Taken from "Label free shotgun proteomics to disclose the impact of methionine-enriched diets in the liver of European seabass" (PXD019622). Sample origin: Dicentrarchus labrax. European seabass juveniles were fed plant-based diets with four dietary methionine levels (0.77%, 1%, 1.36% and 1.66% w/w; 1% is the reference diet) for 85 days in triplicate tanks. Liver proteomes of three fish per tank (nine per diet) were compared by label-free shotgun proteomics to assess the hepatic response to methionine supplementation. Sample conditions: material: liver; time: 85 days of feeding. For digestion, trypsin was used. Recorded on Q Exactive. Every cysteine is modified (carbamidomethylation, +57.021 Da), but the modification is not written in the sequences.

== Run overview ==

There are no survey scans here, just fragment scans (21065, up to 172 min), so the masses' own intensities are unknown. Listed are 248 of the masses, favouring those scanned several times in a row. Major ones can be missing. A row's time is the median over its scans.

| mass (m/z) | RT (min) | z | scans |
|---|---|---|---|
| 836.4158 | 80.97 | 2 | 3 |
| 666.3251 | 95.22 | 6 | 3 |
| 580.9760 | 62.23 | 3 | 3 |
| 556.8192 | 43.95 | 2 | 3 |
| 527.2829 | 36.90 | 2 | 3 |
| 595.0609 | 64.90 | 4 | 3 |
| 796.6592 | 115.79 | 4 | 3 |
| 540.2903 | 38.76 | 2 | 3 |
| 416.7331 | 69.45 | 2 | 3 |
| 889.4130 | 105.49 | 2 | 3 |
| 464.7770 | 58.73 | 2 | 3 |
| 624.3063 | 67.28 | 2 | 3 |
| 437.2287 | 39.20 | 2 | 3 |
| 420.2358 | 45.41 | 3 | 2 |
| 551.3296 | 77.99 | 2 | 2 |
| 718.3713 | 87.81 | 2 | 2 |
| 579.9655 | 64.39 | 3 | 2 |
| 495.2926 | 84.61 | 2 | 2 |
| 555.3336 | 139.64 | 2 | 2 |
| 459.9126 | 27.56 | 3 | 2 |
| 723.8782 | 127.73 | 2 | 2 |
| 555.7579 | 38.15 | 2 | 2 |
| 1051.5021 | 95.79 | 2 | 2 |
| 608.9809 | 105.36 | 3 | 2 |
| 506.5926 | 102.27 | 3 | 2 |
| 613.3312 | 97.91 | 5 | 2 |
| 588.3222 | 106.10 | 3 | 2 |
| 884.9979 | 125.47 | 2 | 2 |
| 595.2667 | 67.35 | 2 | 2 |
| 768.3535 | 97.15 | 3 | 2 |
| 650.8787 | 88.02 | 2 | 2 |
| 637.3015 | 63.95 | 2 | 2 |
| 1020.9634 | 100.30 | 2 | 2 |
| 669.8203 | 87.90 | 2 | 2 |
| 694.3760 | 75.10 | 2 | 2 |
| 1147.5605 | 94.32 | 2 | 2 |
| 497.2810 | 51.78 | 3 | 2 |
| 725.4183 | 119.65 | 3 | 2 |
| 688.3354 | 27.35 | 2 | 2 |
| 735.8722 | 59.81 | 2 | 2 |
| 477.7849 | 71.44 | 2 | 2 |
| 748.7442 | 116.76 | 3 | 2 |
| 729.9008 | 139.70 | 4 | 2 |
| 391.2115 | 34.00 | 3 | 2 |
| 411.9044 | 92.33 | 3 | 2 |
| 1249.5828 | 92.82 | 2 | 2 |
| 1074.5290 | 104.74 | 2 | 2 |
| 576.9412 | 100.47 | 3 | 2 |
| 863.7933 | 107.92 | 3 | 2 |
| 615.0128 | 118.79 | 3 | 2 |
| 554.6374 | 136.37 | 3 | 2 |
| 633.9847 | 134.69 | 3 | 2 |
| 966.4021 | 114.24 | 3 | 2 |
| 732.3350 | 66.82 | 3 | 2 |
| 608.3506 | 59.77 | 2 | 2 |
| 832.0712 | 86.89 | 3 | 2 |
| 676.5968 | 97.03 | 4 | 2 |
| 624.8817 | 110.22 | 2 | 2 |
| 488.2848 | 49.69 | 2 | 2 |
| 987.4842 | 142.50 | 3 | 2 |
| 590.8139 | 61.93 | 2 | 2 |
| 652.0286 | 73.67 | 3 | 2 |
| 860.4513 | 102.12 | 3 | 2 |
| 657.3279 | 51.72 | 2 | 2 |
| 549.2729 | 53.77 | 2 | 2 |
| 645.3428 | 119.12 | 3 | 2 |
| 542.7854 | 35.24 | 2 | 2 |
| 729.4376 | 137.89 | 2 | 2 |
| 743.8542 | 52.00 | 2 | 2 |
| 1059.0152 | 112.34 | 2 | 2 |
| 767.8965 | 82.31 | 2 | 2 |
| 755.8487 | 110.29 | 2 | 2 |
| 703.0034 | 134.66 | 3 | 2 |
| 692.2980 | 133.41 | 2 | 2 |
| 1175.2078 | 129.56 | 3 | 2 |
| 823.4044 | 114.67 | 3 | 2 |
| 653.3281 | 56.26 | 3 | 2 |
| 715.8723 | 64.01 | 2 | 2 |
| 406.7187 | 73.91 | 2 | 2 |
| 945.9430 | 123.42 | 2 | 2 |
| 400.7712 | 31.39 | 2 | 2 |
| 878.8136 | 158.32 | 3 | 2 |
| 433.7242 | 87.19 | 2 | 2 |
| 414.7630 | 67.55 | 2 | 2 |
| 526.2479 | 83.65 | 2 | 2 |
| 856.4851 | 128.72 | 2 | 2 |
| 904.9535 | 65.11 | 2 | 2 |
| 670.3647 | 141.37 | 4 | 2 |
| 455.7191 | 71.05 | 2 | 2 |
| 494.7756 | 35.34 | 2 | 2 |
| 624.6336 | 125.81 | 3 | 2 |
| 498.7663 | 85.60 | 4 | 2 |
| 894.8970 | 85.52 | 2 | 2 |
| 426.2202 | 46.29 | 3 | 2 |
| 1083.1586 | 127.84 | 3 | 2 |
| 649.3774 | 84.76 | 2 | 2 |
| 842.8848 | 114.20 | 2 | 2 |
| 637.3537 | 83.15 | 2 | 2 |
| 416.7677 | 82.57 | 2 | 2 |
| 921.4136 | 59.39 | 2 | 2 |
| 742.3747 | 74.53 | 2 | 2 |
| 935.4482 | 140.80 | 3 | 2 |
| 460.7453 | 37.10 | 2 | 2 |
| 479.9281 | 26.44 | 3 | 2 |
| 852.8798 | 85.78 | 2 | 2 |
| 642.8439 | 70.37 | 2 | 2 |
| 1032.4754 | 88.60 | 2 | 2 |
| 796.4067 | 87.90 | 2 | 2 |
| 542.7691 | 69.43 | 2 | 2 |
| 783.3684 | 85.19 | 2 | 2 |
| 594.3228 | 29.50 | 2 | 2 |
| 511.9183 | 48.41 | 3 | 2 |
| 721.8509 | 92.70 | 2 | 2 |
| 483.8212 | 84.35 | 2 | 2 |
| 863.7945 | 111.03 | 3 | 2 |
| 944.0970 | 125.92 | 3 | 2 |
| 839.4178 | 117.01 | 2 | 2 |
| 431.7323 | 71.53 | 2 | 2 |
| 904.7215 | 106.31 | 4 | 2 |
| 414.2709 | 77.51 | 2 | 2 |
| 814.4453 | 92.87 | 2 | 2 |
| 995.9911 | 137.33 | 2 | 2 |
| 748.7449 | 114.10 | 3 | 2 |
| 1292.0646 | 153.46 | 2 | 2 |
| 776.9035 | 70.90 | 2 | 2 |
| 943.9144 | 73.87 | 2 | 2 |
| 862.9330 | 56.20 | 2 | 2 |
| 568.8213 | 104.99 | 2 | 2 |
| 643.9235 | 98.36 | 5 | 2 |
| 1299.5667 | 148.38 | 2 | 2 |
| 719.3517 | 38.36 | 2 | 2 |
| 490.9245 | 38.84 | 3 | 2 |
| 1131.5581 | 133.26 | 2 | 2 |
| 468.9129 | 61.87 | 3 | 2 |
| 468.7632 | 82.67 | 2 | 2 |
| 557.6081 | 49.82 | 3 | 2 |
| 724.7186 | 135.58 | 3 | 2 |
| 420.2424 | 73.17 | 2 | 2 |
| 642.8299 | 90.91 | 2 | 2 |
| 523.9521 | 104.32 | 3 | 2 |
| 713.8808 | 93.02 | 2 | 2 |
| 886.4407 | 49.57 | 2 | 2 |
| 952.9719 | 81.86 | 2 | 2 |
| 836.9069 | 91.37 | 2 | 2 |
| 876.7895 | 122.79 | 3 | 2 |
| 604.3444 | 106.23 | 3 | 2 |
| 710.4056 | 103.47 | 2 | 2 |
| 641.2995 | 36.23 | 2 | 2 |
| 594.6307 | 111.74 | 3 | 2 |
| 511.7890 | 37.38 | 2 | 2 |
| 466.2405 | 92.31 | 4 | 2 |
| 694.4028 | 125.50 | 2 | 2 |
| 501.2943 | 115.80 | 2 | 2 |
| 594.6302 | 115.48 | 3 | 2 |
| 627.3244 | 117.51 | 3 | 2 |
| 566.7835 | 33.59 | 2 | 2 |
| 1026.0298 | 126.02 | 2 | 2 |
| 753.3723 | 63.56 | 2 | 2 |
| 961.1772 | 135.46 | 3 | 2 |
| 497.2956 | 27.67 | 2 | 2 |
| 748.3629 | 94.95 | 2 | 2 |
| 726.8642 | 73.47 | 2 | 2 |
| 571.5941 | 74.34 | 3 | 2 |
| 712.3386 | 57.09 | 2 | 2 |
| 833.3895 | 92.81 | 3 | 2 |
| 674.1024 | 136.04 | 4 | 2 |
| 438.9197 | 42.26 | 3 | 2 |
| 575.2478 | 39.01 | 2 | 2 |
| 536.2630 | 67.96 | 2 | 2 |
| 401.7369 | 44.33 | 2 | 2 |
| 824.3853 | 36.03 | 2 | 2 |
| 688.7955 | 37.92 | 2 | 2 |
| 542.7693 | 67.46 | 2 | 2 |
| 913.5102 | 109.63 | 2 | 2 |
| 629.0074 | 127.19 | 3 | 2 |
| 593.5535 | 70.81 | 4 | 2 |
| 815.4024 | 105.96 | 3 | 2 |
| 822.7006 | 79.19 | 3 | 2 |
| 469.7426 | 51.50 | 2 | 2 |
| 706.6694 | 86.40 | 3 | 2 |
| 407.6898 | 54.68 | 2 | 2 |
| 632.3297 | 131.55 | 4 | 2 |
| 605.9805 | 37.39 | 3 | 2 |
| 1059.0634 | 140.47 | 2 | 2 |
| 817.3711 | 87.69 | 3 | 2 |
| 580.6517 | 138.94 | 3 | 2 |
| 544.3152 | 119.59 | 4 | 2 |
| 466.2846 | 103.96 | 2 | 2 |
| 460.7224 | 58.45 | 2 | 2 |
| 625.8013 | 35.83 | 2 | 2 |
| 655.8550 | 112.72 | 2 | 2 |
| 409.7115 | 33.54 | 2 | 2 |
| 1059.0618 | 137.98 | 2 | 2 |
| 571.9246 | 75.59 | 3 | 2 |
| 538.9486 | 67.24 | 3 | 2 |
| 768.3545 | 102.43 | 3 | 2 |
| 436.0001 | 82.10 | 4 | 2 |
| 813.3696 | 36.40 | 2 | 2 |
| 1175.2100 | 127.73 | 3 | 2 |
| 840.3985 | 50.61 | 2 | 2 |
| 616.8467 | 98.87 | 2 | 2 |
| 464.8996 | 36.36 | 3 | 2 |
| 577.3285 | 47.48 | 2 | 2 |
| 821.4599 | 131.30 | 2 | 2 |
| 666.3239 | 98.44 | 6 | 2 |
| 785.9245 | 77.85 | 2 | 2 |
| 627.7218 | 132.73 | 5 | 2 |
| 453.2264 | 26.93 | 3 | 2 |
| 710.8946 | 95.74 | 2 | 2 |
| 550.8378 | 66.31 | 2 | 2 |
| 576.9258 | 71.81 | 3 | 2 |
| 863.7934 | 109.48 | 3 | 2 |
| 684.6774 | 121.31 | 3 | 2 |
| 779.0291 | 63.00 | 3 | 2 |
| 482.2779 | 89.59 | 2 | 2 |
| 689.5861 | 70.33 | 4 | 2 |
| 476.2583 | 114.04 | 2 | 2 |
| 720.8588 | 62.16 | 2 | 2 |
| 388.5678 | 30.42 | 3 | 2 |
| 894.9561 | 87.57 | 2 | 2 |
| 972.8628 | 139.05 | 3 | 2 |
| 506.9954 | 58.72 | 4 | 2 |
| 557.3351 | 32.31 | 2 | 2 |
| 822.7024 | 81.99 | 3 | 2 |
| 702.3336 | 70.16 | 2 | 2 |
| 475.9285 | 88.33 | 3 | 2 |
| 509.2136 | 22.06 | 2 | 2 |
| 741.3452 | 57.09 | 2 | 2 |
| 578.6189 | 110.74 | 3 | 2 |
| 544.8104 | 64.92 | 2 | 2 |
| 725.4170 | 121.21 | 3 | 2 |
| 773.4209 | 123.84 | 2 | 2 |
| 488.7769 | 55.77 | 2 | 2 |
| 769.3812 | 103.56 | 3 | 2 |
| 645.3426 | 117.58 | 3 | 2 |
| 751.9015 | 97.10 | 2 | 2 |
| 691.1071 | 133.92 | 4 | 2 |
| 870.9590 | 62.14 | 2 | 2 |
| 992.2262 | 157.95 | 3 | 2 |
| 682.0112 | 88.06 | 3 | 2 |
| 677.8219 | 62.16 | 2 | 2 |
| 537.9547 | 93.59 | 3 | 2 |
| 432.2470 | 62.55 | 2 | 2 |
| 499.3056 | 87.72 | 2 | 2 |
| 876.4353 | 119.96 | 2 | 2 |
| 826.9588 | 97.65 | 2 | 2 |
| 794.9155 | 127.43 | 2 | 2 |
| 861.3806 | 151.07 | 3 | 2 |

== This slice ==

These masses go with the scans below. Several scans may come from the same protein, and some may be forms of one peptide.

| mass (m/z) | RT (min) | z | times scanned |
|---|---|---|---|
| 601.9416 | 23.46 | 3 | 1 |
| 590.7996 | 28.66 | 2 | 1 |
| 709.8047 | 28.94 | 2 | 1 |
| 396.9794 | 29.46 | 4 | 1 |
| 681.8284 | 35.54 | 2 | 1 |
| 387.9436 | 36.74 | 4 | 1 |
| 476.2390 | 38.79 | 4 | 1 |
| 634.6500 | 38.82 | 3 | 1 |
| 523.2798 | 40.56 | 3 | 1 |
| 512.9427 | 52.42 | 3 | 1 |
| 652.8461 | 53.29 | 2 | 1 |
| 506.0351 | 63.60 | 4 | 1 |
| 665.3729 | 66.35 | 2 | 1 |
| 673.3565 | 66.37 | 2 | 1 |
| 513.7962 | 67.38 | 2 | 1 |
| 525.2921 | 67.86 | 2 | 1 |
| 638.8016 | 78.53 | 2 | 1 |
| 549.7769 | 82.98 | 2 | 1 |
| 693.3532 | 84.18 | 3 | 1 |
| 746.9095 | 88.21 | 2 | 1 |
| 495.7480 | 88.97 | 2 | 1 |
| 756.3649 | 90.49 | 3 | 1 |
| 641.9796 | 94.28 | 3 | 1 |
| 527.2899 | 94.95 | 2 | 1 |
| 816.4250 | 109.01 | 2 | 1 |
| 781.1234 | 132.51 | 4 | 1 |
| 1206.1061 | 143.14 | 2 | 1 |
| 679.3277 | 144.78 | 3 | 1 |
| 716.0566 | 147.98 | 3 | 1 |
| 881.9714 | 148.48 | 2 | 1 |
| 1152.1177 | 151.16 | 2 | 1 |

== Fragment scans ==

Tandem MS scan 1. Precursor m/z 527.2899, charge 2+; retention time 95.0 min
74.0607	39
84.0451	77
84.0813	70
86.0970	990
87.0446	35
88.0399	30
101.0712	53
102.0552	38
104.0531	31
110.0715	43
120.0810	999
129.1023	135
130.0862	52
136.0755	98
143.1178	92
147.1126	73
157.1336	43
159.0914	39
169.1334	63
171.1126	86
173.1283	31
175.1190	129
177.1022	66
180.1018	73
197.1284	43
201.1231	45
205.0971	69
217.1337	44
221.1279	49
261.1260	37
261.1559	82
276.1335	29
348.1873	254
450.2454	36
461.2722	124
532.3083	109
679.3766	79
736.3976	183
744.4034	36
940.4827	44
Peak annotations:
y1 +K	147.1126
y3 +GG	261.1559
y4 +S	348.1873
y5 +I	461.2722
y6 +A	532.3083
y7 +F	679.3766
y8 +G	736.3976
y10 +GF	940.4827
b2 +LG	171.1126
y1-H2O	129.1023
y1-NH3	130.0862
a2	143.1178
internal-IS-CO	173.1283
internal-GF-CO	177.1022
internal-IS	201.1231
internal-GF	205.0971
internal-GFA	276.1335
Imm-K-NH3	84.0813
Imm-L/I	86.0970
Imm-F	120.0810
Potential peptides:
#1 LGFGFAISGGK (99%)

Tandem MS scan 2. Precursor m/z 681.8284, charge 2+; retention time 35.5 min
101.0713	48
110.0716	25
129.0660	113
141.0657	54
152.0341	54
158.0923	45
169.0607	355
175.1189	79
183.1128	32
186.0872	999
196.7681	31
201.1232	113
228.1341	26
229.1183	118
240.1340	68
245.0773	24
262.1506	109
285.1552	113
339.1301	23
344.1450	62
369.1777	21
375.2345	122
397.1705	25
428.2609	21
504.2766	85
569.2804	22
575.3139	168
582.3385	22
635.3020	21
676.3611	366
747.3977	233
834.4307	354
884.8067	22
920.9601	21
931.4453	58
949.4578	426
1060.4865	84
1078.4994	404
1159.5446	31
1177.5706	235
Peak annotations:
y1 +R	175.1189
y2 +S	262.1506
y3 +I	375.2345
y4 +E	504.2766
y5 +A	575.3139
y6 +T	676.3611
y7 +A	747.3977
y8 +S	834.4307
y9 +D	949.4578
y10 +E	1078.4994
y11 +V	1177.5706
b2 +GQ	186.0872
b3 +V	285.1552
y9-H2O	931.4453
y10-H2O	1060.4865
b2-NH3	169.0607
b4-NH3	397.1705
a2	158.0923
internal-IS-H2O	183.1128
internal-IS	201.1232
internal-QV	228.1341
internal-VE	229.1183
internal-ED	245.0773
internal-VED	344.1450
Imm-Q	101.0713
Potential peptides:
#1 GQVEDSATAEISR (99%)

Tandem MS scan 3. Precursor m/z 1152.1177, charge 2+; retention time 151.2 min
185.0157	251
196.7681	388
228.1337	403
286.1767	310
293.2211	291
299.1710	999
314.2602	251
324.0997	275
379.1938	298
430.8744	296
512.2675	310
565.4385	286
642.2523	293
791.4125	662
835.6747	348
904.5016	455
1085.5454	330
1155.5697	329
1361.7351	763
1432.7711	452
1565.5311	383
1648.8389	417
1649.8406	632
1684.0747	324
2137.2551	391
Peak annotations:
y7	791.4125
y8 +L	904.5016
y12	1361.7351
y13 +A	1432.7711
y15 +SE	1648.8389
b2 +IN	228.1337
b3 +A	299.1710
internal-ALT	286.1767
y15 isotope	1649.8406
Potential peptides:
#1 INALTAASEAACLILSVDETIK (90%)

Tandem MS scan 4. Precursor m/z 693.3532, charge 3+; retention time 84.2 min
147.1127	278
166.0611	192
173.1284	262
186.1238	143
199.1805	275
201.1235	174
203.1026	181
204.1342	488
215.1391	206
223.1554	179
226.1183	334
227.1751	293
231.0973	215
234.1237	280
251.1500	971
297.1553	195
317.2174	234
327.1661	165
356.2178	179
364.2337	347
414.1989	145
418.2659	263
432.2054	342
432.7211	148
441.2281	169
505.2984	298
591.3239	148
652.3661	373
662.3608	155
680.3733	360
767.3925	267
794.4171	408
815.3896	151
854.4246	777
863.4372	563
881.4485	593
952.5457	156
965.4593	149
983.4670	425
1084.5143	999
Peak annotations:
y1 +K	147.1127
y2 +G	204.1342
y3 +L	317.2174
y4 +T	418.2659
y5 +S	505.2984
y6 +F	652.3661
y7 +D	767.3925
y8 +S	854.4246
y9 +E	983.4670
y10 +T	1084.5143
b2 +LH	251.1500
b3 +L	364.2337
b7	680.3733
b8 +N	794.4171
b9 +S	881.4485
b9++	441.2281
y2-H2O	186.1238
y4-NH3++	201.1235
y9-H2O	965.4593
b6-H2O	591.3239
b7-H2O	662.3608
b9-H2O	863.4372
a2	223.1554
internal-TE-CO	203.1026
internal-LT	215.1391
internal-TE	231.0973
Potential peptides:
#1 LHLGSTANSLTESDFSTLGK (99%)

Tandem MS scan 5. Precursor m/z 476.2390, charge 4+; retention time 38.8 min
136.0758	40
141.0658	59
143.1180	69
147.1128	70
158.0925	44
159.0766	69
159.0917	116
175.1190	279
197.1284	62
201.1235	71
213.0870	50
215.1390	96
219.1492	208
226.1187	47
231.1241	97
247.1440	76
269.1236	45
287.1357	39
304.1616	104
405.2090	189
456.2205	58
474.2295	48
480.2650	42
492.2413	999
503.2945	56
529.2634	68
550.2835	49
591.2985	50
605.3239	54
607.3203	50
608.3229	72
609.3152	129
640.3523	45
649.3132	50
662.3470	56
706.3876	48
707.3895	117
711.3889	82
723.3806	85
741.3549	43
Peak annotations:
y1 +R	175.1190
y2 +E	304.1616
y3 +T	405.2090
y4 +S	492.2413
y5 +L	605.3239
y6 +G	662.3470
b2 +VF	247.1440
b12++	649.3132
y1-NH3	158.0925
y2-NH3	287.1357
y4-H2O	474.2295
b5-H2O	609.3152
a2	219.1492
internal-SL	201.1235
internal-PD	213.0870
Potential peptides:
#1 VFDKHPDSSLNGLSTER (90%)

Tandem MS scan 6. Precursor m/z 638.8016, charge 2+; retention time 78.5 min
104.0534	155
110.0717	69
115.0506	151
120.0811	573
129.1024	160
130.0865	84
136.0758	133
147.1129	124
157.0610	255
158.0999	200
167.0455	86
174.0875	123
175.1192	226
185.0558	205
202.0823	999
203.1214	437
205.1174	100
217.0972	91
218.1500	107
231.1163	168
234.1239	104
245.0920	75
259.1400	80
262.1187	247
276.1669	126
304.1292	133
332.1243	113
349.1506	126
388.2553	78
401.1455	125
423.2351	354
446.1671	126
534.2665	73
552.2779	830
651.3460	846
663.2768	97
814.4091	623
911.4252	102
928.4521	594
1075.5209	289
Peak annotations:
y1 +R	175.1192
y2 +T	276.1669
y3 +F	423.2351
y4 +E	552.2779
y5 +V	651.3460
y6 +Y	814.4091
y7 +N	928.4521
y8 +F	1075.5209
b2 +SN	202.0823
b3 +F	349.1506
y2-NH3	259.1400
y4-H2O	534.2665
y7-NH3	911.4252
b2-NH3	185.0558
b3-NH3	332.1243
b4-NH3	446.1671
a2	174.0875
internal-NF-CO	234.1239
internal-NF	262.1187
Imm-F	120.0811
Imm-Y	136.0758
Potential peptides:
#1 SNFNYVEFTR (99%)

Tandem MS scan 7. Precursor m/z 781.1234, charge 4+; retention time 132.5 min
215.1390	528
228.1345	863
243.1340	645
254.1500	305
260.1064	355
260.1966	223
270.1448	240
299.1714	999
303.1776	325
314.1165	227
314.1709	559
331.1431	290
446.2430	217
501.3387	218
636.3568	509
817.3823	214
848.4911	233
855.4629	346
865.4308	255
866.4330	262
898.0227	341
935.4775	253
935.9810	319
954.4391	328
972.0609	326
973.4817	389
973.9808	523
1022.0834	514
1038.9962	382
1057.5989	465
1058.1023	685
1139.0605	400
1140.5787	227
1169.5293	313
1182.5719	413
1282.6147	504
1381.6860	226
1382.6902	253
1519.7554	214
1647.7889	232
Peak annotations:
y2 +QR	303.1776
y6	817.3823
y7 +H	954.4391
y9 +TN	1169.5293
y10 +L	1282.6147
y11 +V	1381.6860
y13 +EH	1647.7889
y16++ +AQV	973.4817
y17++ +M	1038.9962
y19++ +SI	1139.0605
y20++ +S	1182.5719
b3 +GQI	299.1714
internal-IEA	314.1709
internal-AMQ	331.1431
y16++ isotope	973.9808
y11 isotope	1382.6902
Potential peptides:
#1 GQIEAMQSSIMAQVEHVLTNHQEQEQR (90%)

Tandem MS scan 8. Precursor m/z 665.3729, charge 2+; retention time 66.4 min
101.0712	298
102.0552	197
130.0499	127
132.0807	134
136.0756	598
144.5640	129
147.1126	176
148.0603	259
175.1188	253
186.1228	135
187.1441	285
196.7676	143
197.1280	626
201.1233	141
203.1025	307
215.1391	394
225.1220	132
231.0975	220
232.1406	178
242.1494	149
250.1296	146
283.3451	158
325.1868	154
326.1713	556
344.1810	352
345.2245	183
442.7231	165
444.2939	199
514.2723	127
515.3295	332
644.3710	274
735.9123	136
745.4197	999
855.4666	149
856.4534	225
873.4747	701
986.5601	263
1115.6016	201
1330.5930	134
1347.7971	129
Peak annotations:
y1 +R	175.1188
y2 +G	232.1406
y3 +I	345.2245
y4 +V	444.2939
y5 +A	515.3295
y6 +E	644.3710
y7 +T	745.4197
y8 +Q	873.4747
y9 +L	986.5601
y10 +E	1115.6016
b2 +IT	215.1391
b3 +E	344.1810
y8-H2O	855.4666
y8-NH3	856.4534
b2-H2O	197.1280
b3-H2O	326.1713
a2	187.1441
internal-TE-CO	203.1025
internal-TE	231.0975
internal-LQ	242.1494
Imm-Q	101.0712
Imm-E	102.0552
Potential peptides:
#1 ITELQTEAVIGR (99%)

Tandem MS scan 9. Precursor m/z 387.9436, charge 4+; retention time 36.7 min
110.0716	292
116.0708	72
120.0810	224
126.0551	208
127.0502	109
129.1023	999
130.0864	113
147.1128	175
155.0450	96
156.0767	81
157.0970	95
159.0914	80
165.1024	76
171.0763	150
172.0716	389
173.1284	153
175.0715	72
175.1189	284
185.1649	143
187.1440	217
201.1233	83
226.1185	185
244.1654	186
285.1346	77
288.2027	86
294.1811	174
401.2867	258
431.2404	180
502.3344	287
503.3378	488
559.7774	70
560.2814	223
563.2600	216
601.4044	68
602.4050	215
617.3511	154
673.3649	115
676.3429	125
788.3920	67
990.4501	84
Peak annotations:
y1 +K	147.1128
y2 +F	294.1811
y3 +H	431.2404
y4 +E	560.2814
y5 +L	673.3649
y6 +D	788.3920
y8 +DS	990.4501
y9++ +K	559.7774
y1-H2O	129.1023
y1-NH3	130.0864
Imm-H	110.0716
Imm-F	120.0810
Potential peptides:
#1 ESTLKDSDLEHFK (99%)

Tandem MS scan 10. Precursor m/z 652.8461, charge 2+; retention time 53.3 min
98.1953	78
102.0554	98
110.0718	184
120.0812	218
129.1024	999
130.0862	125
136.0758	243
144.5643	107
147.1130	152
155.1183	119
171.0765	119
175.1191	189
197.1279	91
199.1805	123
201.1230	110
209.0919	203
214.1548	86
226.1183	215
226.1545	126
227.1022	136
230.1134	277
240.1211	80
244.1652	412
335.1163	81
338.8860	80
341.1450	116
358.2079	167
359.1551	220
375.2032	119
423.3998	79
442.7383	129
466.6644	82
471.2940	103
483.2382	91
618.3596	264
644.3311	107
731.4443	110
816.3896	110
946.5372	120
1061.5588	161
Peak annotations:
y1 +K	147.1130
y2 +P	244.1652
y3 +N	358.2079
y4 +L	471.2940
y5 +F	618.3596
y6 +L	731.4443
y8 +TN	946.5372
y9 +D	1061.5588
b3 +DKD	359.1551
y1-H2O	129.1024
y1-NH3	130.0862
y2-H2O	226.1545
b2-H2O	226.1183
b2-NH3	227.1022
b3-H2O	341.1450
b7-H2O	816.3896
p-NH3++	644.3311
internal-NLF	375.2032
Imm-F	120.0812
Potential peptides:
#1 DKDTNLFLNPK (99%)

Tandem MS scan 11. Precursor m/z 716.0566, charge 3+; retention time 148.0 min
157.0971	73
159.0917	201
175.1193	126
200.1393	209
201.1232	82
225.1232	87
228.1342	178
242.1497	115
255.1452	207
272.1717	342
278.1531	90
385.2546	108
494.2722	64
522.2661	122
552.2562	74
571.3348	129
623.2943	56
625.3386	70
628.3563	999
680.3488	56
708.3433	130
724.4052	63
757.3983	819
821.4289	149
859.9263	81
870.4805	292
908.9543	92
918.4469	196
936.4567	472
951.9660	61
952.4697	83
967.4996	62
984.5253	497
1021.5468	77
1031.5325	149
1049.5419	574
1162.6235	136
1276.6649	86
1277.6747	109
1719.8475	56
Peak annotations:
y1 +R	175.1193
y2 +P	272.1717
y3 +I	385.2546
y4 +W	571.3348
y5 +G	628.3563
y6 +E	757.3983
y7 +I	870.4805
y8 +N	984.5253
b5	522.2661
b6 +W	708.3433
b7 +L	821.4289
b8 +D	936.4567
b9 +L	1049.5419
b10 +I	1162.6235
b11 +N	1276.6649
y2-NH3	255.1452
y8-NH3	967.4996
b8-H2O	918.4469
b9-H2O	1031.5325
a5	494.2722
a6	680.3488
a9	1021.5468
internal-IN-CO	200.1393
internal-IN	228.1342
internal-HWLD	552.2562
Imm-W	159.0917
b11 isotope	1277.6747
Potential peptides:
#1 EAIAHWLDLINIEGWIPR (99%)

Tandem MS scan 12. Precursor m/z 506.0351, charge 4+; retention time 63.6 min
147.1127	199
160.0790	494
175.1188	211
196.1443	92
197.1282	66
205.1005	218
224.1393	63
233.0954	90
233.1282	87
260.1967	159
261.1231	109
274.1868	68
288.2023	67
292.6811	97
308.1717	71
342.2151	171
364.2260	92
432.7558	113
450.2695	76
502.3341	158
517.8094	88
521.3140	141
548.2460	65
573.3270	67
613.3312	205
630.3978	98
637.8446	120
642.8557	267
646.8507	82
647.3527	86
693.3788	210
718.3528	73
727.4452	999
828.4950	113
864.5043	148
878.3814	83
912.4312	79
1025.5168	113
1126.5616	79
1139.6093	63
Peak annotations:
y1 +R	175.1188
y2 +I	288.2023
y4 +TI	502.3341
y5 +Q	630.3978
y6 +P	727.4452
y6++	364.2260
y7 +H	864.5043
y7++	432.7558
y9++ +GL	517.8094
y11++ +EE	646.8507
y10-H2O++	573.3270
y11-H2O++	637.8446
b2-H2O	224.1393
b4-NH3	450.2695
b5-NH3	613.3312
b10-H2O	1139.6093
internal-PY-CO	233.1282
internal-PY	261.1231
internal-GLH	308.1717
y11++ isotope	647.3527
Potential peptides:
#1 QLKPYVEEGLHPQTIIR (99%)

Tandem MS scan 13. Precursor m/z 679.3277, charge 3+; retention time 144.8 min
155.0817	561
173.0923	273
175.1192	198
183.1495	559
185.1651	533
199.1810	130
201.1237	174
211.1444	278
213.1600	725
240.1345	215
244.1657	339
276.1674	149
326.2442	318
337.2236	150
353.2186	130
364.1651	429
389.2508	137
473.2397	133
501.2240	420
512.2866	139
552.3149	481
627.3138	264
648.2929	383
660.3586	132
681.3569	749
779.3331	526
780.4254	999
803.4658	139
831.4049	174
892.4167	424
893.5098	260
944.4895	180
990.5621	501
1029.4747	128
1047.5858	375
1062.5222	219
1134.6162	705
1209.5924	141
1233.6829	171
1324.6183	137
Peak annotations:
y3 +CGK	364.1651
y4 +H	501.2240
y5 +F	648.2929
y6 +M	779.3331
y7 +L	892.4167
y9 +GL	1062.5222
y10 +F	1209.5924
y11 +D	1324.6183
a2	173.0923
internal-PLFD	473.2397
internal-PGPLF	512.2866
internal-PGPLFD	627.3138
Potential peptides:
#1 EAPGPLFDFGLLMFHCGK (90%)
Probably mixed in: VLLLGSGYVSGPIVEYLTR, charge 3, m/z 679.39; its peaks: y1 175.1192, b2 213.1600, y2 276.1674, b3 326.2442, y3 389.2508, y4 552.3149, y5 681.3569, y6 780.4254, b8 803.4658, y7 893.5098, y8 990.5621, y9 1047.5858, y10 1134.6162, y11 1233.6829

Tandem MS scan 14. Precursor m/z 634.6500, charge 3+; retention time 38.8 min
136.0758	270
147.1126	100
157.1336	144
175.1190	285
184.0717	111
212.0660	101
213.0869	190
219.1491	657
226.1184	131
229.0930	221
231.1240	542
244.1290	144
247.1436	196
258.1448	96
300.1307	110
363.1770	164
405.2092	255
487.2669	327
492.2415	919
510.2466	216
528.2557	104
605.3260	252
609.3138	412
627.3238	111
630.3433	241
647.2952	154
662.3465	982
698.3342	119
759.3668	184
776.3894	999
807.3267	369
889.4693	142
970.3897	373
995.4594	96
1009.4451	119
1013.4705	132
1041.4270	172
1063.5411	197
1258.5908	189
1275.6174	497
Same neutral mass as scan 5, in a different charge state and at about the same time. Shared peaks include that scan's b2, y1, y3, y4, y5 and y6.
Peak annotations:
y1 +R	175.1190
y3 +TE	405.2092
y4 +S	492.2415
y5 +L	605.3260
y6 +G	662.3465
y7 +N	776.3894
y8 +L	889.4693
y10 +SS	1063.5411
y12 +PD	1275.6174
b2 +VF	247.1436
b5 +DKH	627.3238
b9	1013.4705
y7-NH3	759.3668
y12-NH3	1258.5908
y13-NH3++	698.3342
b5-H2O	609.3138
b9-H2O	995.4594
a2	219.1491
internal-PD	213.0869
internal-DK	244.1290
internal-GLS	258.1448
internal-FDKH	528.2557
Potential peptides:
#1 VFDKHPDSSLNGLSTER (99%)
Probably mixed in: NNAYCCPGWK, charge 2, m/z 635.26; its peaks: y1 147.1126, b2 229.0930, b3 300.1307, y4 487.2669, y5 647.2952, y6 807.3267, y7 970.3897, y8 1041.4270

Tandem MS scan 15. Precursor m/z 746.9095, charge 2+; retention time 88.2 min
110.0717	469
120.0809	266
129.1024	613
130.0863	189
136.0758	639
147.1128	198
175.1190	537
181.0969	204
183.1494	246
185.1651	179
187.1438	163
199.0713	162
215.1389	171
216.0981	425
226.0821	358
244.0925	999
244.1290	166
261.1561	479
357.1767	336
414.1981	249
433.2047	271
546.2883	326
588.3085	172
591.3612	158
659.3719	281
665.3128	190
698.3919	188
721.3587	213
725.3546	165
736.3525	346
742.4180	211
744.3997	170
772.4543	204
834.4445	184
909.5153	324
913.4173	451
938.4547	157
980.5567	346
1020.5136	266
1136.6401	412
Peak annotations:
y1 +K	147.1128
y2 +N	261.1561
y4 +GD	433.2047
y5 +L	546.2883
y6 +L	659.3719
y7 +L	772.4543
y8 +H	909.5153
y9 +A	980.5567
y11 +GV	1136.6401
b2 +NE	244.0925
b3 +L	357.1767
b4 +G	414.1981
b7 +VAH	721.3587
b8 +L	834.4445
y1-H2O	129.1024
y1-NH3	130.0863
y2-NH3	244.1290
b2-H2O	226.0821
a2	216.0981
Imm-H	110.0717
Potential peptides:
#1 NELGVAHLLLGDNK (99%)

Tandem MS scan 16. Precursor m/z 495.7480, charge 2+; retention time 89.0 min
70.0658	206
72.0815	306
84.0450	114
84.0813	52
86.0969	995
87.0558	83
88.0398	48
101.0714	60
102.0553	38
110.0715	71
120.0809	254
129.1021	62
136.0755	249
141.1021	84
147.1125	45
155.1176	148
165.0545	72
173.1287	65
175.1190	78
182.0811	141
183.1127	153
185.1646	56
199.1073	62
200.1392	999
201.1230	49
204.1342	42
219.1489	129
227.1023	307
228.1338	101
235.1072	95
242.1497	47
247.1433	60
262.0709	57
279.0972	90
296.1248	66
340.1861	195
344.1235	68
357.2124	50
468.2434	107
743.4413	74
Peak annotations:
y1 +Y	182.0811
y2 +N	296.1248
b2 +NI	228.1338
y2-NH3	279.0972
a1	87.0558
a2	200.1392
internal-PE-CO	199.1073
internal-PE	227.1023
internal-LQ	242.1497
internal-IPE	340.1861
internal-PELQ	468.2434
Imm-P	70.0658
Imm-E-H2O	84.0450
Imm-L/I	86.0969
Imm-Q	101.0714
Imm-E	102.0553
Imm-Y	136.0755
Potential peptides:
#1 NIPELQNY (85%)

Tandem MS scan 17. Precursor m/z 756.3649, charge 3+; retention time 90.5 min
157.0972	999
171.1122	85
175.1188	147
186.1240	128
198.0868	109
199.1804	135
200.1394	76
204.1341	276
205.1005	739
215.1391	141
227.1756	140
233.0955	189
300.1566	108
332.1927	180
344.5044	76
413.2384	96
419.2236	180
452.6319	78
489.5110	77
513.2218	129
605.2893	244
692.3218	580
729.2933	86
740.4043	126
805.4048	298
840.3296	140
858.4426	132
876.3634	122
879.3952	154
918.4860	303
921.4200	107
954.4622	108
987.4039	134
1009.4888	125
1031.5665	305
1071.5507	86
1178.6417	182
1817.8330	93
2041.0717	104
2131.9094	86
Peak annotations:
y2 +GK	204.1341
y4 +GA	332.1927
y5 +S	419.2236
y7 +GE	605.2893
y8 +S	692.3218
y9 +I	805.4048
y10 +L	918.4860
y11 +I	1031.5665
y12 +F	1178.6417
b2 +TM	233.0955
y2-H2O	186.1240
y19-NH3++	1009.4888
a2	205.1005
internal-IL-CO	199.1804
internal-IL	227.1756
internal-FNNH	513.2218
Potential peptides:
#1 TMQSEFNNHFILISGESGAGK (99%)

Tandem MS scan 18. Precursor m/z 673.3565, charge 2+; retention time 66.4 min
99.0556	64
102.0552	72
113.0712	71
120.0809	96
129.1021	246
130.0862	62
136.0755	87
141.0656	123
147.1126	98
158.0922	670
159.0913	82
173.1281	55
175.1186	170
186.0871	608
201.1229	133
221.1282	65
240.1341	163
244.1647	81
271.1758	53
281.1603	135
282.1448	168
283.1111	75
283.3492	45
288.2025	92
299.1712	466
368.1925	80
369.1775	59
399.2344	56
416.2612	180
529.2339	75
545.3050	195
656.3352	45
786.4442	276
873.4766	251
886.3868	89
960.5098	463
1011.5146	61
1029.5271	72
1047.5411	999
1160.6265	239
Peak annotations:
y1 +R	175.1186
y2 +L	288.2025
y3 +Q	416.2612
y4 +E	545.3050
y6 +LQ	786.4442
y7 +S	873.4766
y8 +S	960.5098
y9 +S	1047.5411
y10 +L	1160.6265
b2 +NA	186.0871
b3 +L	299.1712
y3-NH3	399.2344
y9-H2O	1029.5271
b3-H2O	281.1603
b3-NH3	282.1448
b4-H2O	368.1925
b4-NH3	369.1775
a2	158.0922
a3	271.1758
internal-LS-CO	173.1281
internal-LS	201.1229
Imm-E	102.0552
Potential peptides:
#1 NALSSSLQEQLR (99%)

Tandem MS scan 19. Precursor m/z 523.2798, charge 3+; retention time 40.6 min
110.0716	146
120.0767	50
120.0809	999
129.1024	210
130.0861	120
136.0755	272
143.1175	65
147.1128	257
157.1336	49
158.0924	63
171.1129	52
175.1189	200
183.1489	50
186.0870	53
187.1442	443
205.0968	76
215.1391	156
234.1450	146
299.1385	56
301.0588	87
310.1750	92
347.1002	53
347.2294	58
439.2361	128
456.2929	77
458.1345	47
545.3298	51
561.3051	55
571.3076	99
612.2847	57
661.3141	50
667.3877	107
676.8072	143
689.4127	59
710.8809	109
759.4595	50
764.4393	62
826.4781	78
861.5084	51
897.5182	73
Peak annotations:
y1 +K	147.1128
y2 +S	234.1450
y3 +I	347.2294
y6 +TIQ	689.4127
y7 +H	826.4781
y8 +A	897.5182
y10++ +SH	561.3051
y13++ +GLE	710.8809
b2 +FG	205.0968
y1-H2O	129.1024
y1-NH3	130.0861
internal-GL-CO	143.1175
internal-GL	171.1129
internal-TI-CO	187.1442
internal-TI	215.1391
Imm-H	110.0716
Imm-F	120.0809
Potential peptides:
#1 FGLESHAHTIQISK (99%)

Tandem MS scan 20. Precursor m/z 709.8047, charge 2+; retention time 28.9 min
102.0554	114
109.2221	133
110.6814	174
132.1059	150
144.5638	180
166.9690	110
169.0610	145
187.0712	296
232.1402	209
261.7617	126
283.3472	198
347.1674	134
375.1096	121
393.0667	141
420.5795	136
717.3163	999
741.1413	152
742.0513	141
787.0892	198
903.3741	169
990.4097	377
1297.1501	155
Peak annotations:
y2 +GR	232.1402
y3 +D	347.1674
y7	717.3163
y9 +GE	903.3741
y10 +S	990.4097
b2 +EG	187.0712
b2-H2O	169.0610
a1	102.0554
Potential peptides:
#1 EGLESGEPGTDDGR (90%)

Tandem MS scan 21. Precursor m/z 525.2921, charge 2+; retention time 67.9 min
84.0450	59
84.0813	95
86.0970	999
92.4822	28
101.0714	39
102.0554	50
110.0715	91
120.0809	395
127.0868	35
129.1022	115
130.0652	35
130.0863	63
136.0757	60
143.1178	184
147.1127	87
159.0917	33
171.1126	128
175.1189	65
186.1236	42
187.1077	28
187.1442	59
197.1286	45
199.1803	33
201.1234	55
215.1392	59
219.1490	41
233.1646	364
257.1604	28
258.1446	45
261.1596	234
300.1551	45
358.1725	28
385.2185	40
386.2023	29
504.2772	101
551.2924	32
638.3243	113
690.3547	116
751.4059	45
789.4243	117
Peak annotations:
y1 +K	147.1127
y4 +TQQ	504.2772
y5 +W	690.3547
y6 +V	789.4243
b2 +IF	261.1596
y1-H2O	129.1022
y1-NH3	130.0863
y2-H2O	257.1604
y2-NH3	258.1446
y3-H2O	385.2185
y3-NH3	386.2023
a2	233.1646
internal-TQQ	358.1725
Imm-Q-NH3	84.0450
Imm-K-NH3	84.0813
Imm-L/I	86.0970
Imm-Q	101.0714
Imm-F	120.0809
Imm-W	159.0917
Potential peptides:
#1 IFVWTQQK (99%)

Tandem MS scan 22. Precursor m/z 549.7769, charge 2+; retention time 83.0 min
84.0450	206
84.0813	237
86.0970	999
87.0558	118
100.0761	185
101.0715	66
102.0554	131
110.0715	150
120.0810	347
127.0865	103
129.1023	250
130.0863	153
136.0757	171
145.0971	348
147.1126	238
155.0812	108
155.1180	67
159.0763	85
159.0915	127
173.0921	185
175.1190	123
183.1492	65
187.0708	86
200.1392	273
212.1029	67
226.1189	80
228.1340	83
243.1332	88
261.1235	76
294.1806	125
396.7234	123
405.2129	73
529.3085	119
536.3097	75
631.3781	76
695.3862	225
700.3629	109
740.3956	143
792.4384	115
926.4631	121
Peak annotations:
y1 +K	147.1126
y2 +F	294.1806
y4 +LE	536.3097
y6 +GF	740.3956
y8 +GE	926.4631
b2 +AT	173.0921
y1-H2O	129.1023
y1-NH3	130.0863
y3-H2O	405.2129
b2-H2O	155.0812
b3-H2O	212.1029
a2	145.0971
internal-TG	159.0763
internal-GE	187.0708
internal-LE	243.1332
Imm-E-H2O	84.0450
Imm-K-NH3	84.0813
Imm-L/I	86.0970
Imm-E	102.0554
Imm-F	120.0810
Potential peptides:
#1 ATGEGFLEFK (99%)

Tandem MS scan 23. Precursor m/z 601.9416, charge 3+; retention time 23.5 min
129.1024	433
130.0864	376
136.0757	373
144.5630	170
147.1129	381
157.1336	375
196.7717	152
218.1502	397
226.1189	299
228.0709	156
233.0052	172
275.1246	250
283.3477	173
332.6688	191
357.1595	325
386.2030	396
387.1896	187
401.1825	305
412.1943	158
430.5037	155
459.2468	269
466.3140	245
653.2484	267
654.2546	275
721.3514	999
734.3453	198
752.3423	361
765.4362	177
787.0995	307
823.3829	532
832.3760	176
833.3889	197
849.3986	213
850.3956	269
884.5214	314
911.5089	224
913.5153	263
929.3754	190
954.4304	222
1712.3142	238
Peak annotations:
y1 +K	147.1129
y5++	332.6688
y6 +G	721.3514
y7 +E	850.3956
b4	459.2468
b7 +YSN	823.3829
b7++	412.1943
b8 +M	954.4304
y1-H2O	129.1024
y1-NH3	130.0864
y3-H2O	386.2030
y3-NH3	387.1896
y7-H2O	832.3760
a2	157.1336
internal-HH	275.1246
Imm-Y	136.0757
Potential peptides:
#1 ALHHYSNMEGPYQEK (90%)

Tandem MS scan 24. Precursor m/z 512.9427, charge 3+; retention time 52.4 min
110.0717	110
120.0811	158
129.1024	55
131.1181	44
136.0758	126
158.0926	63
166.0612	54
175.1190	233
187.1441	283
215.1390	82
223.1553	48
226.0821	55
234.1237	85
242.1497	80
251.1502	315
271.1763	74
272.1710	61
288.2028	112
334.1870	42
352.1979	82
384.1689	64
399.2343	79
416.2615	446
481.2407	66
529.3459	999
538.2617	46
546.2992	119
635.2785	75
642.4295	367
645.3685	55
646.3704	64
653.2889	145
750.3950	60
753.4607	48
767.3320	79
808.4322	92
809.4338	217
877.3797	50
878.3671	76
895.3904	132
Peak annotations:
y1 +R	175.1190
y2 +L	288.2028
y3 +Q	416.2615
y4 +I	529.3459
y5 +L	642.4295
b2 +LH	251.1502
b3 +T	352.1979
b4 +E	481.2407
b5 +G	538.2617
b6 +D	653.2889
b7 +N	767.3320
b7++	384.1689
b8 +Q	895.3904
y1-NH3	158.0926
y2-NH3	271.1763
y3-NH3	399.2343
y6-NH3	753.4607
b3-H2O	334.1870
b6-H2O	635.2785
b8-H2O	877.3797
b8-NH3	878.3671
a2	223.1553
internal-QL	242.1497
Imm-H	110.0717
Potential peptides:
#1 LHTEGDNQLIQLR (99%)

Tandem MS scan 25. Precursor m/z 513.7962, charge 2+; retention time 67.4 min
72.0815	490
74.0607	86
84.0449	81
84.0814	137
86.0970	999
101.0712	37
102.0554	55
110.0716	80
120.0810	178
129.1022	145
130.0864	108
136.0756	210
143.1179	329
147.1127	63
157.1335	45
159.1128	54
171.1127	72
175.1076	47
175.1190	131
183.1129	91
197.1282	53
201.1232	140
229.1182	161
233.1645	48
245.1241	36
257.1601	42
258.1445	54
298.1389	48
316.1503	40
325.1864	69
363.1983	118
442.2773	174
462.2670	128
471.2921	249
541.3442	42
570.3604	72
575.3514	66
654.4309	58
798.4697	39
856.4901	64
Peak annotations:
y1 +K	147.1127
y4 +PVQ	471.2921
y5 +V	570.3604
y7 +LD	798.4697
b2 +LD	229.1182
y1-H2O	129.1022
y1-NH3	130.0864
y2-H2O	257.1601
y2-NH3	258.1445
a2	201.1232
internal-VP	197.1282
internal-PVQ	325.1864
Imm-V	72.0815
Imm-Q-NH3	84.0449
Imm-K-NH3	84.0814
Imm-L/I	86.0970
Imm-Q	101.0712
Potential peptides:
#1 LDLDVPVQK (99%)

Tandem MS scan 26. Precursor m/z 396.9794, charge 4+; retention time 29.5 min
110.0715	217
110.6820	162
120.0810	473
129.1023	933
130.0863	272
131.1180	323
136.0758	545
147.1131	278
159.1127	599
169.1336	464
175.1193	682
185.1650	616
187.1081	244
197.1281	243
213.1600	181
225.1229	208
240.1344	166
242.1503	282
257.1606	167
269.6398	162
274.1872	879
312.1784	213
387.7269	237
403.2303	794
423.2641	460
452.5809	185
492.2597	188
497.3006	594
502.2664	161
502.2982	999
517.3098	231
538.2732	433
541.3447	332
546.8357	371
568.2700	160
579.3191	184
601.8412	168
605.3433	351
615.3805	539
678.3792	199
Peak annotations:
y1 +R	175.1193
y2 +V	274.1872
y3 +E	403.2303
y4 +V	502.2982
y5 +L	615.3805
b2 +VL	213.1600
y2-NH3	257.1606
a2	185.1650
Potential peptides:
#1 VLQEKEDKLVEVR (99%)

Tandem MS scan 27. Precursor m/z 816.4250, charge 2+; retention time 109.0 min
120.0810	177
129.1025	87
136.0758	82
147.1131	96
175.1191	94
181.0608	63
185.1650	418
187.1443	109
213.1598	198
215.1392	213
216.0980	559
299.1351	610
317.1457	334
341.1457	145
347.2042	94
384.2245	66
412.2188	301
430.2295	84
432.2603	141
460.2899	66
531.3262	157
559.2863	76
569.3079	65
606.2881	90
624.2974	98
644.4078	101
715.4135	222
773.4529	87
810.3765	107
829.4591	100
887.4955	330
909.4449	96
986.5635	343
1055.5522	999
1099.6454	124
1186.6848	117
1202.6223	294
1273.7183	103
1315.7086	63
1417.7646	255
Peak annotations:
y1 +K	147.1131
y3 +WV	432.2603
y4 +V	531.3262
y6 +PS	715.4135
y7 +N	829.4591
y9 +PE	1055.5522
y10 +F	1202.6223
y11 +L	1315.7086
b2 +SQ	216.0980
b3 +T	317.1457
b4 +L	430.2295
y1-H2O	129.1025
b3-H2O	299.1351
b4-H2O	412.2188
b5-H2O	559.2863
internal-TL-CO	187.1443
internal-TL	215.1392
internal-PEN	341.1457
internal-PSVWV	569.3079
internal-PENPSV	624.2974
Imm-F	120.0810
Potential peptides:
#1 SQTLFPENPSVWVK (99%)
Probably mixed in: VIGSSSLVNELALTAR, charge 2, m/z 815.46; its peaks: y1 175.1191, b2 213.1598, y3 347.2042, y4 460.2899, y6 644.4078, y7 773.4529, y8 887.4955, y9 986.5635, y10 1099.6454, y11 1186.6848, y12 1273.7183, y14 1417.7646

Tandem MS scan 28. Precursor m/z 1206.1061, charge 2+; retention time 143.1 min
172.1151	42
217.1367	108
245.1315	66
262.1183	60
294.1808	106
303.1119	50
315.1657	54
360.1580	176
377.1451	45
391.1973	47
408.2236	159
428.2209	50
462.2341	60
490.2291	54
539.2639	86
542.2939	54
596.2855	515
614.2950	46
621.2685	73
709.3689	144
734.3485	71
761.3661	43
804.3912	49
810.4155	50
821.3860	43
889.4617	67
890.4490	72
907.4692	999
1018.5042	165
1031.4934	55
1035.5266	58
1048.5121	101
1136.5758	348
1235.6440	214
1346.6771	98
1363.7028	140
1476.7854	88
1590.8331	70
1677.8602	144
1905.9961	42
Peak annotations:
y2 +FK	294.1808
y3 +N	408.2236
y4 +M	539.2639
y5 +G	596.2855
y6 +I	709.3689
y7 +T	810.4155
y8 +P	907.4692
y9 +Q	1035.5266
y10 +T	1136.5758
y11 +V	1235.6440
y12 +Q	1363.7028
y13 +L	1476.7854
y14 +N	1590.8331
y15 +S	1677.8602
b2 +ML	245.1315
b3 +D	360.1580
b6 +FGG	621.2685
b7 +L	734.3485
b8 +S	821.3860
b10 +NL	1048.5121
y3-NH3	391.1973
y8-H2O	889.4617
y8-NH3	890.4490
y9-NH3	1018.5042
y12-NH3	1346.6771
b10-NH3	1031.4934
a2	217.1367
internal-NF	262.1183
internal-GMN	303.1119
internal-LSN	315.1657
internal-DFGG	377.1451
internal-PTIGMN	614.2950
Potential peptides:
#1 MLDFGGLSNLQVTQPTIGMNFK (99%)

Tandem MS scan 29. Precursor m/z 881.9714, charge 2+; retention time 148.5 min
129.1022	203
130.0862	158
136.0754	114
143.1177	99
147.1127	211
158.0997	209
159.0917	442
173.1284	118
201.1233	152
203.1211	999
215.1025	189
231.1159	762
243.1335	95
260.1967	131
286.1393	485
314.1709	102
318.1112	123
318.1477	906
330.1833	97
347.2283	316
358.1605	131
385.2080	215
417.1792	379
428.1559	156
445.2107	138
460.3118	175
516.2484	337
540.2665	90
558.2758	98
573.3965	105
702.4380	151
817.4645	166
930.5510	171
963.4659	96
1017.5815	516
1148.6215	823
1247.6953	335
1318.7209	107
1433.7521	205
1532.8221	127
Peak annotations:
y1 +K	147.1127
y2 +L	260.1967
y3 +S	347.2283
y4 +L	460.3118
y5 +L	573.3965
y6 +E	702.4380
y7 +D	817.4645
y8 +L	930.5510
y9 +S	1017.5815
y10 +M	1148.6215
y11 +V	1247.6953
y12 +A	1318.7209
y13 +D	1433.7521
y14 +V	1532.8221
b2 +MV	231.1159
b3 +V	330.1833
b4 +D	445.2107
b5 +A	516.2484
y1-H2O	129.1022
y1-NH3	130.0862
a2	203.1211
internal-SL-CO	173.1284
internal-SL	201.1233
internal-VD	215.1025
internal-EL	243.1335
internal-VDA	286.1393
internal-VVD	314.1709
internal-VMS	318.1477
internal-LDE	358.1605
internal-VVDA	385.2080
internal-DAVM	417.1792
Potential peptides:
#1 MVVDAVMSLDELLSLK (99%)

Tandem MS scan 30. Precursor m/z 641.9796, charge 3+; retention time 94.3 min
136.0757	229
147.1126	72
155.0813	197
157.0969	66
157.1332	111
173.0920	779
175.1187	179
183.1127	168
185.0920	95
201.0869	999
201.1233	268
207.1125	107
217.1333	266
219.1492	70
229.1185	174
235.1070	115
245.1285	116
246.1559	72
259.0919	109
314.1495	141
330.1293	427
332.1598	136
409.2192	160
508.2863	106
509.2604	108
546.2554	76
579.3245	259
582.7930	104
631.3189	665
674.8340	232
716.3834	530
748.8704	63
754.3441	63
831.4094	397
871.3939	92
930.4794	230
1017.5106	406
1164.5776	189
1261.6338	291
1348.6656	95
Peak annotations:
y1 +R	175.1187
y2 +A	246.1559
y3 +Y	409.2192
y4 +V	508.2863
y5 +A	579.3245
y6 +H	716.3834
y7 +D	831.4094
y8 +V	930.4794
y9 +S	1017.5106
y9++	509.2604
y10 +F	1164.5776
y10++	582.7930
y11 +P	1261.6338
y11++	631.3189
y12 +S	1348.6656
y12++	674.8340
b2 +AE	201.0869
b3 +E	330.1293
a2	173.0920
internal-SP-CO	157.0969
internal-SP	185.0920
internal-EV-CO	201.1233
internal-FS-CO	207.1125
internal-PF-CO	217.1333
internal-EV	229.1185
internal-FS	235.1070
internal-PF	245.1285
internal-EE	259.0919
internal-FSP-H2O	314.1495
internal-FSP	332.1598
internal-PFSVD	546.2554
Imm-Y	136.0757
Potential peptides:
#1 AEEVFSPFSVDHAVYAR (99%)

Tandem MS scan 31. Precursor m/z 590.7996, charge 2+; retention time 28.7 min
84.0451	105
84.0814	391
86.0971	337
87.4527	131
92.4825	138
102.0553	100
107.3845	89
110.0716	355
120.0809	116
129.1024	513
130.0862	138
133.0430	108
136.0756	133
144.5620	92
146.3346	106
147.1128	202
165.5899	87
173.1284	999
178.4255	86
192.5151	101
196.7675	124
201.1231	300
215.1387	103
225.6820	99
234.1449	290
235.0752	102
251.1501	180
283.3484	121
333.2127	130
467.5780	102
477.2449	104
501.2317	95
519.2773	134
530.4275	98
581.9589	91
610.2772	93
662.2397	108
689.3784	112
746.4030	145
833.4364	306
Peak annotations:
y1 +K	147.1128
y2 +S	234.1449
y3 +V	333.2127
y5 +DA	519.2773
y7 +VA	689.3784
y8 +G	746.4030
y9 +S	833.4364
b2 +TV	201.1231
y1-H2O	129.1024
y1-NH3	130.0862
a2	173.1284
Imm-K-NH3	84.0814
Potential peptides:
#1 TVM(ox)SGVADAVSK (99%)

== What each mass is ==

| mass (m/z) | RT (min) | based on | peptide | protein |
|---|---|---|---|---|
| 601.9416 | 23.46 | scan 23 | ALHHYSNMEGPYQEK | mogs |
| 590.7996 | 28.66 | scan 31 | TVM(ox)SGVADAVSK | MN-Alpha2 (A0A1L6V006) |
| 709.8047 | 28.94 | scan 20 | EGLESGEPGTDDGR | Aspartyl/asparaginyl beta-hydroxylase (A0A8P4GI56) |
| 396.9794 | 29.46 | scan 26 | VLQEKEDKLVEVR | hsd3b7 |
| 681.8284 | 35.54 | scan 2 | GQVEDSATAEISR | malate synthase (A0A8C4DS55) |
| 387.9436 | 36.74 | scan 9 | ESTLKDSDLEHFK | Apolipoprotein M (A0A8P4G5L4) |
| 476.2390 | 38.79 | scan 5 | VFDKHPDSSLNGLSTER | hsd3b7 |
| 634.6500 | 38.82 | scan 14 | VFDKHPDSSLNGLSTER | hsd3b7 |
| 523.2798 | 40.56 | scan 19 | FGLESHAHTIQISK | abcf1 |
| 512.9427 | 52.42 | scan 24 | LHTEGDNQLIQLR | malate synthase (A0A8C4DS55) |
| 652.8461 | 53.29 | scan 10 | DKDTNLFLNPK | mogs |
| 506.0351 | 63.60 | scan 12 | QLKPYVEEGLHPQTIIR | cct7 |
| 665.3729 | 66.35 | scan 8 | ITELQTEAVIGR | dhx58 |
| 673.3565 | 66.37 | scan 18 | NALSSSLQEQLR | tmem214 |
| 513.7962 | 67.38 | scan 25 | LDLDVPVQK | tmem266 |
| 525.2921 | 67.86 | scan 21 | IFVWTQQK | malate synthase (A0A8C4DS55) |
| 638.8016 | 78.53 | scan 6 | SNFNYVEFTR | a variant or close relative of myl9b |
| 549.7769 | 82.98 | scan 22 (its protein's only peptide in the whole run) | ATGEGFLEFK | cpne1 (rests on one peptide) |
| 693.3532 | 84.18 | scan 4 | LHLGSTANSLTESDFSTLGK | vps4b |
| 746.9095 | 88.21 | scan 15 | NELGVAHLLLGDNK | Aspartyl/asparaginyl beta-hydroxylase (A0A8P4GI56) |
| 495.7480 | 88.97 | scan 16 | NIPELQNY | aacs |
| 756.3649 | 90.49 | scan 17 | TMQSEFNNHFILISGESGAGK | myo1hb |
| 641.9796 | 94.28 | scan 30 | AEEVFSPFSVDHAVYAR | myo1hb |
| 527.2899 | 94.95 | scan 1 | LGFGFAISGGK | tjp3 |
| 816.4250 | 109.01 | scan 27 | SQTLFPENPSVWVK | tmem214 |
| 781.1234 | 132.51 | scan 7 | GQIEAMQSSIMAQVEHVLTNHQEQEQR | edc4 |
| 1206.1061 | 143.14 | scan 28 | MLDFGGLSNLQVTQPTIGMNFK | Small ribosomal subunit protein eS17 (A0A8C4I140) |
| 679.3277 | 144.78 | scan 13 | EAPGPLFDFGLLMFHCGK | malate synthase (A0A8C4DS55) |
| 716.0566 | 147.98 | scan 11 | EAIAHWLDLINIEGWIPR | mogs |
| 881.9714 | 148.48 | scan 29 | MVVDAVMSLDELLSLK | cct7 |
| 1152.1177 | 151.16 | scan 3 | INALTAASEAACLILSVDETIK | cct7 |

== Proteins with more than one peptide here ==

- Scans 2, 13, 21 and 24: 4 peptides of malate synthase (A0A8C4DS55). These scans cover residues 188-205, 233-240, 389-401 and 449-461 of its 553 residues.
- Scans 3, 12 and 29: 3 peptides of T-complex protein 1 subunit eta (cct7, A0A8P4K0K2). These scans cover residues 107-123, 178-193 and 500-521 of its 546 residues.
- Scans 5, 14 and 26: 2 peptides of Hydroxy-delta-5-steroid dehydrogenase, 3 beta- and steroid delta-isomerase (hsd3b7, A0A8C4ES60). These scans cover residues 26-55 of its 366 residues.
- Scans 10, 11 and 23: 3 peptides of Mannosyl-oligosaccharide glucosidase (mogs, A0A8C4EEN3). These scans cover residues 459-476, 564-574 and 773-787 of its 845 residues.
- Scans 15 and 20: 2 peptides of Aspartyl/asparaginyl beta-hydroxylase (unm_hu7910, A0A8P4GI56). These scans cover residues 444-457 and 499-512 of its 744 residues.
- Scans 17 and 30: 2 peptides of Myosin IHb (myo1hb, A0A8C4I6B6). These scans cover residues 105-125 and 338-354 of its 1038 residues.
- Scans 18 and 27: 2 peptides of Transmembrane protein 214 (tmem214, A0A8C4DE24). These scans cover residues 128-141 and 330-341 of its 685 residues.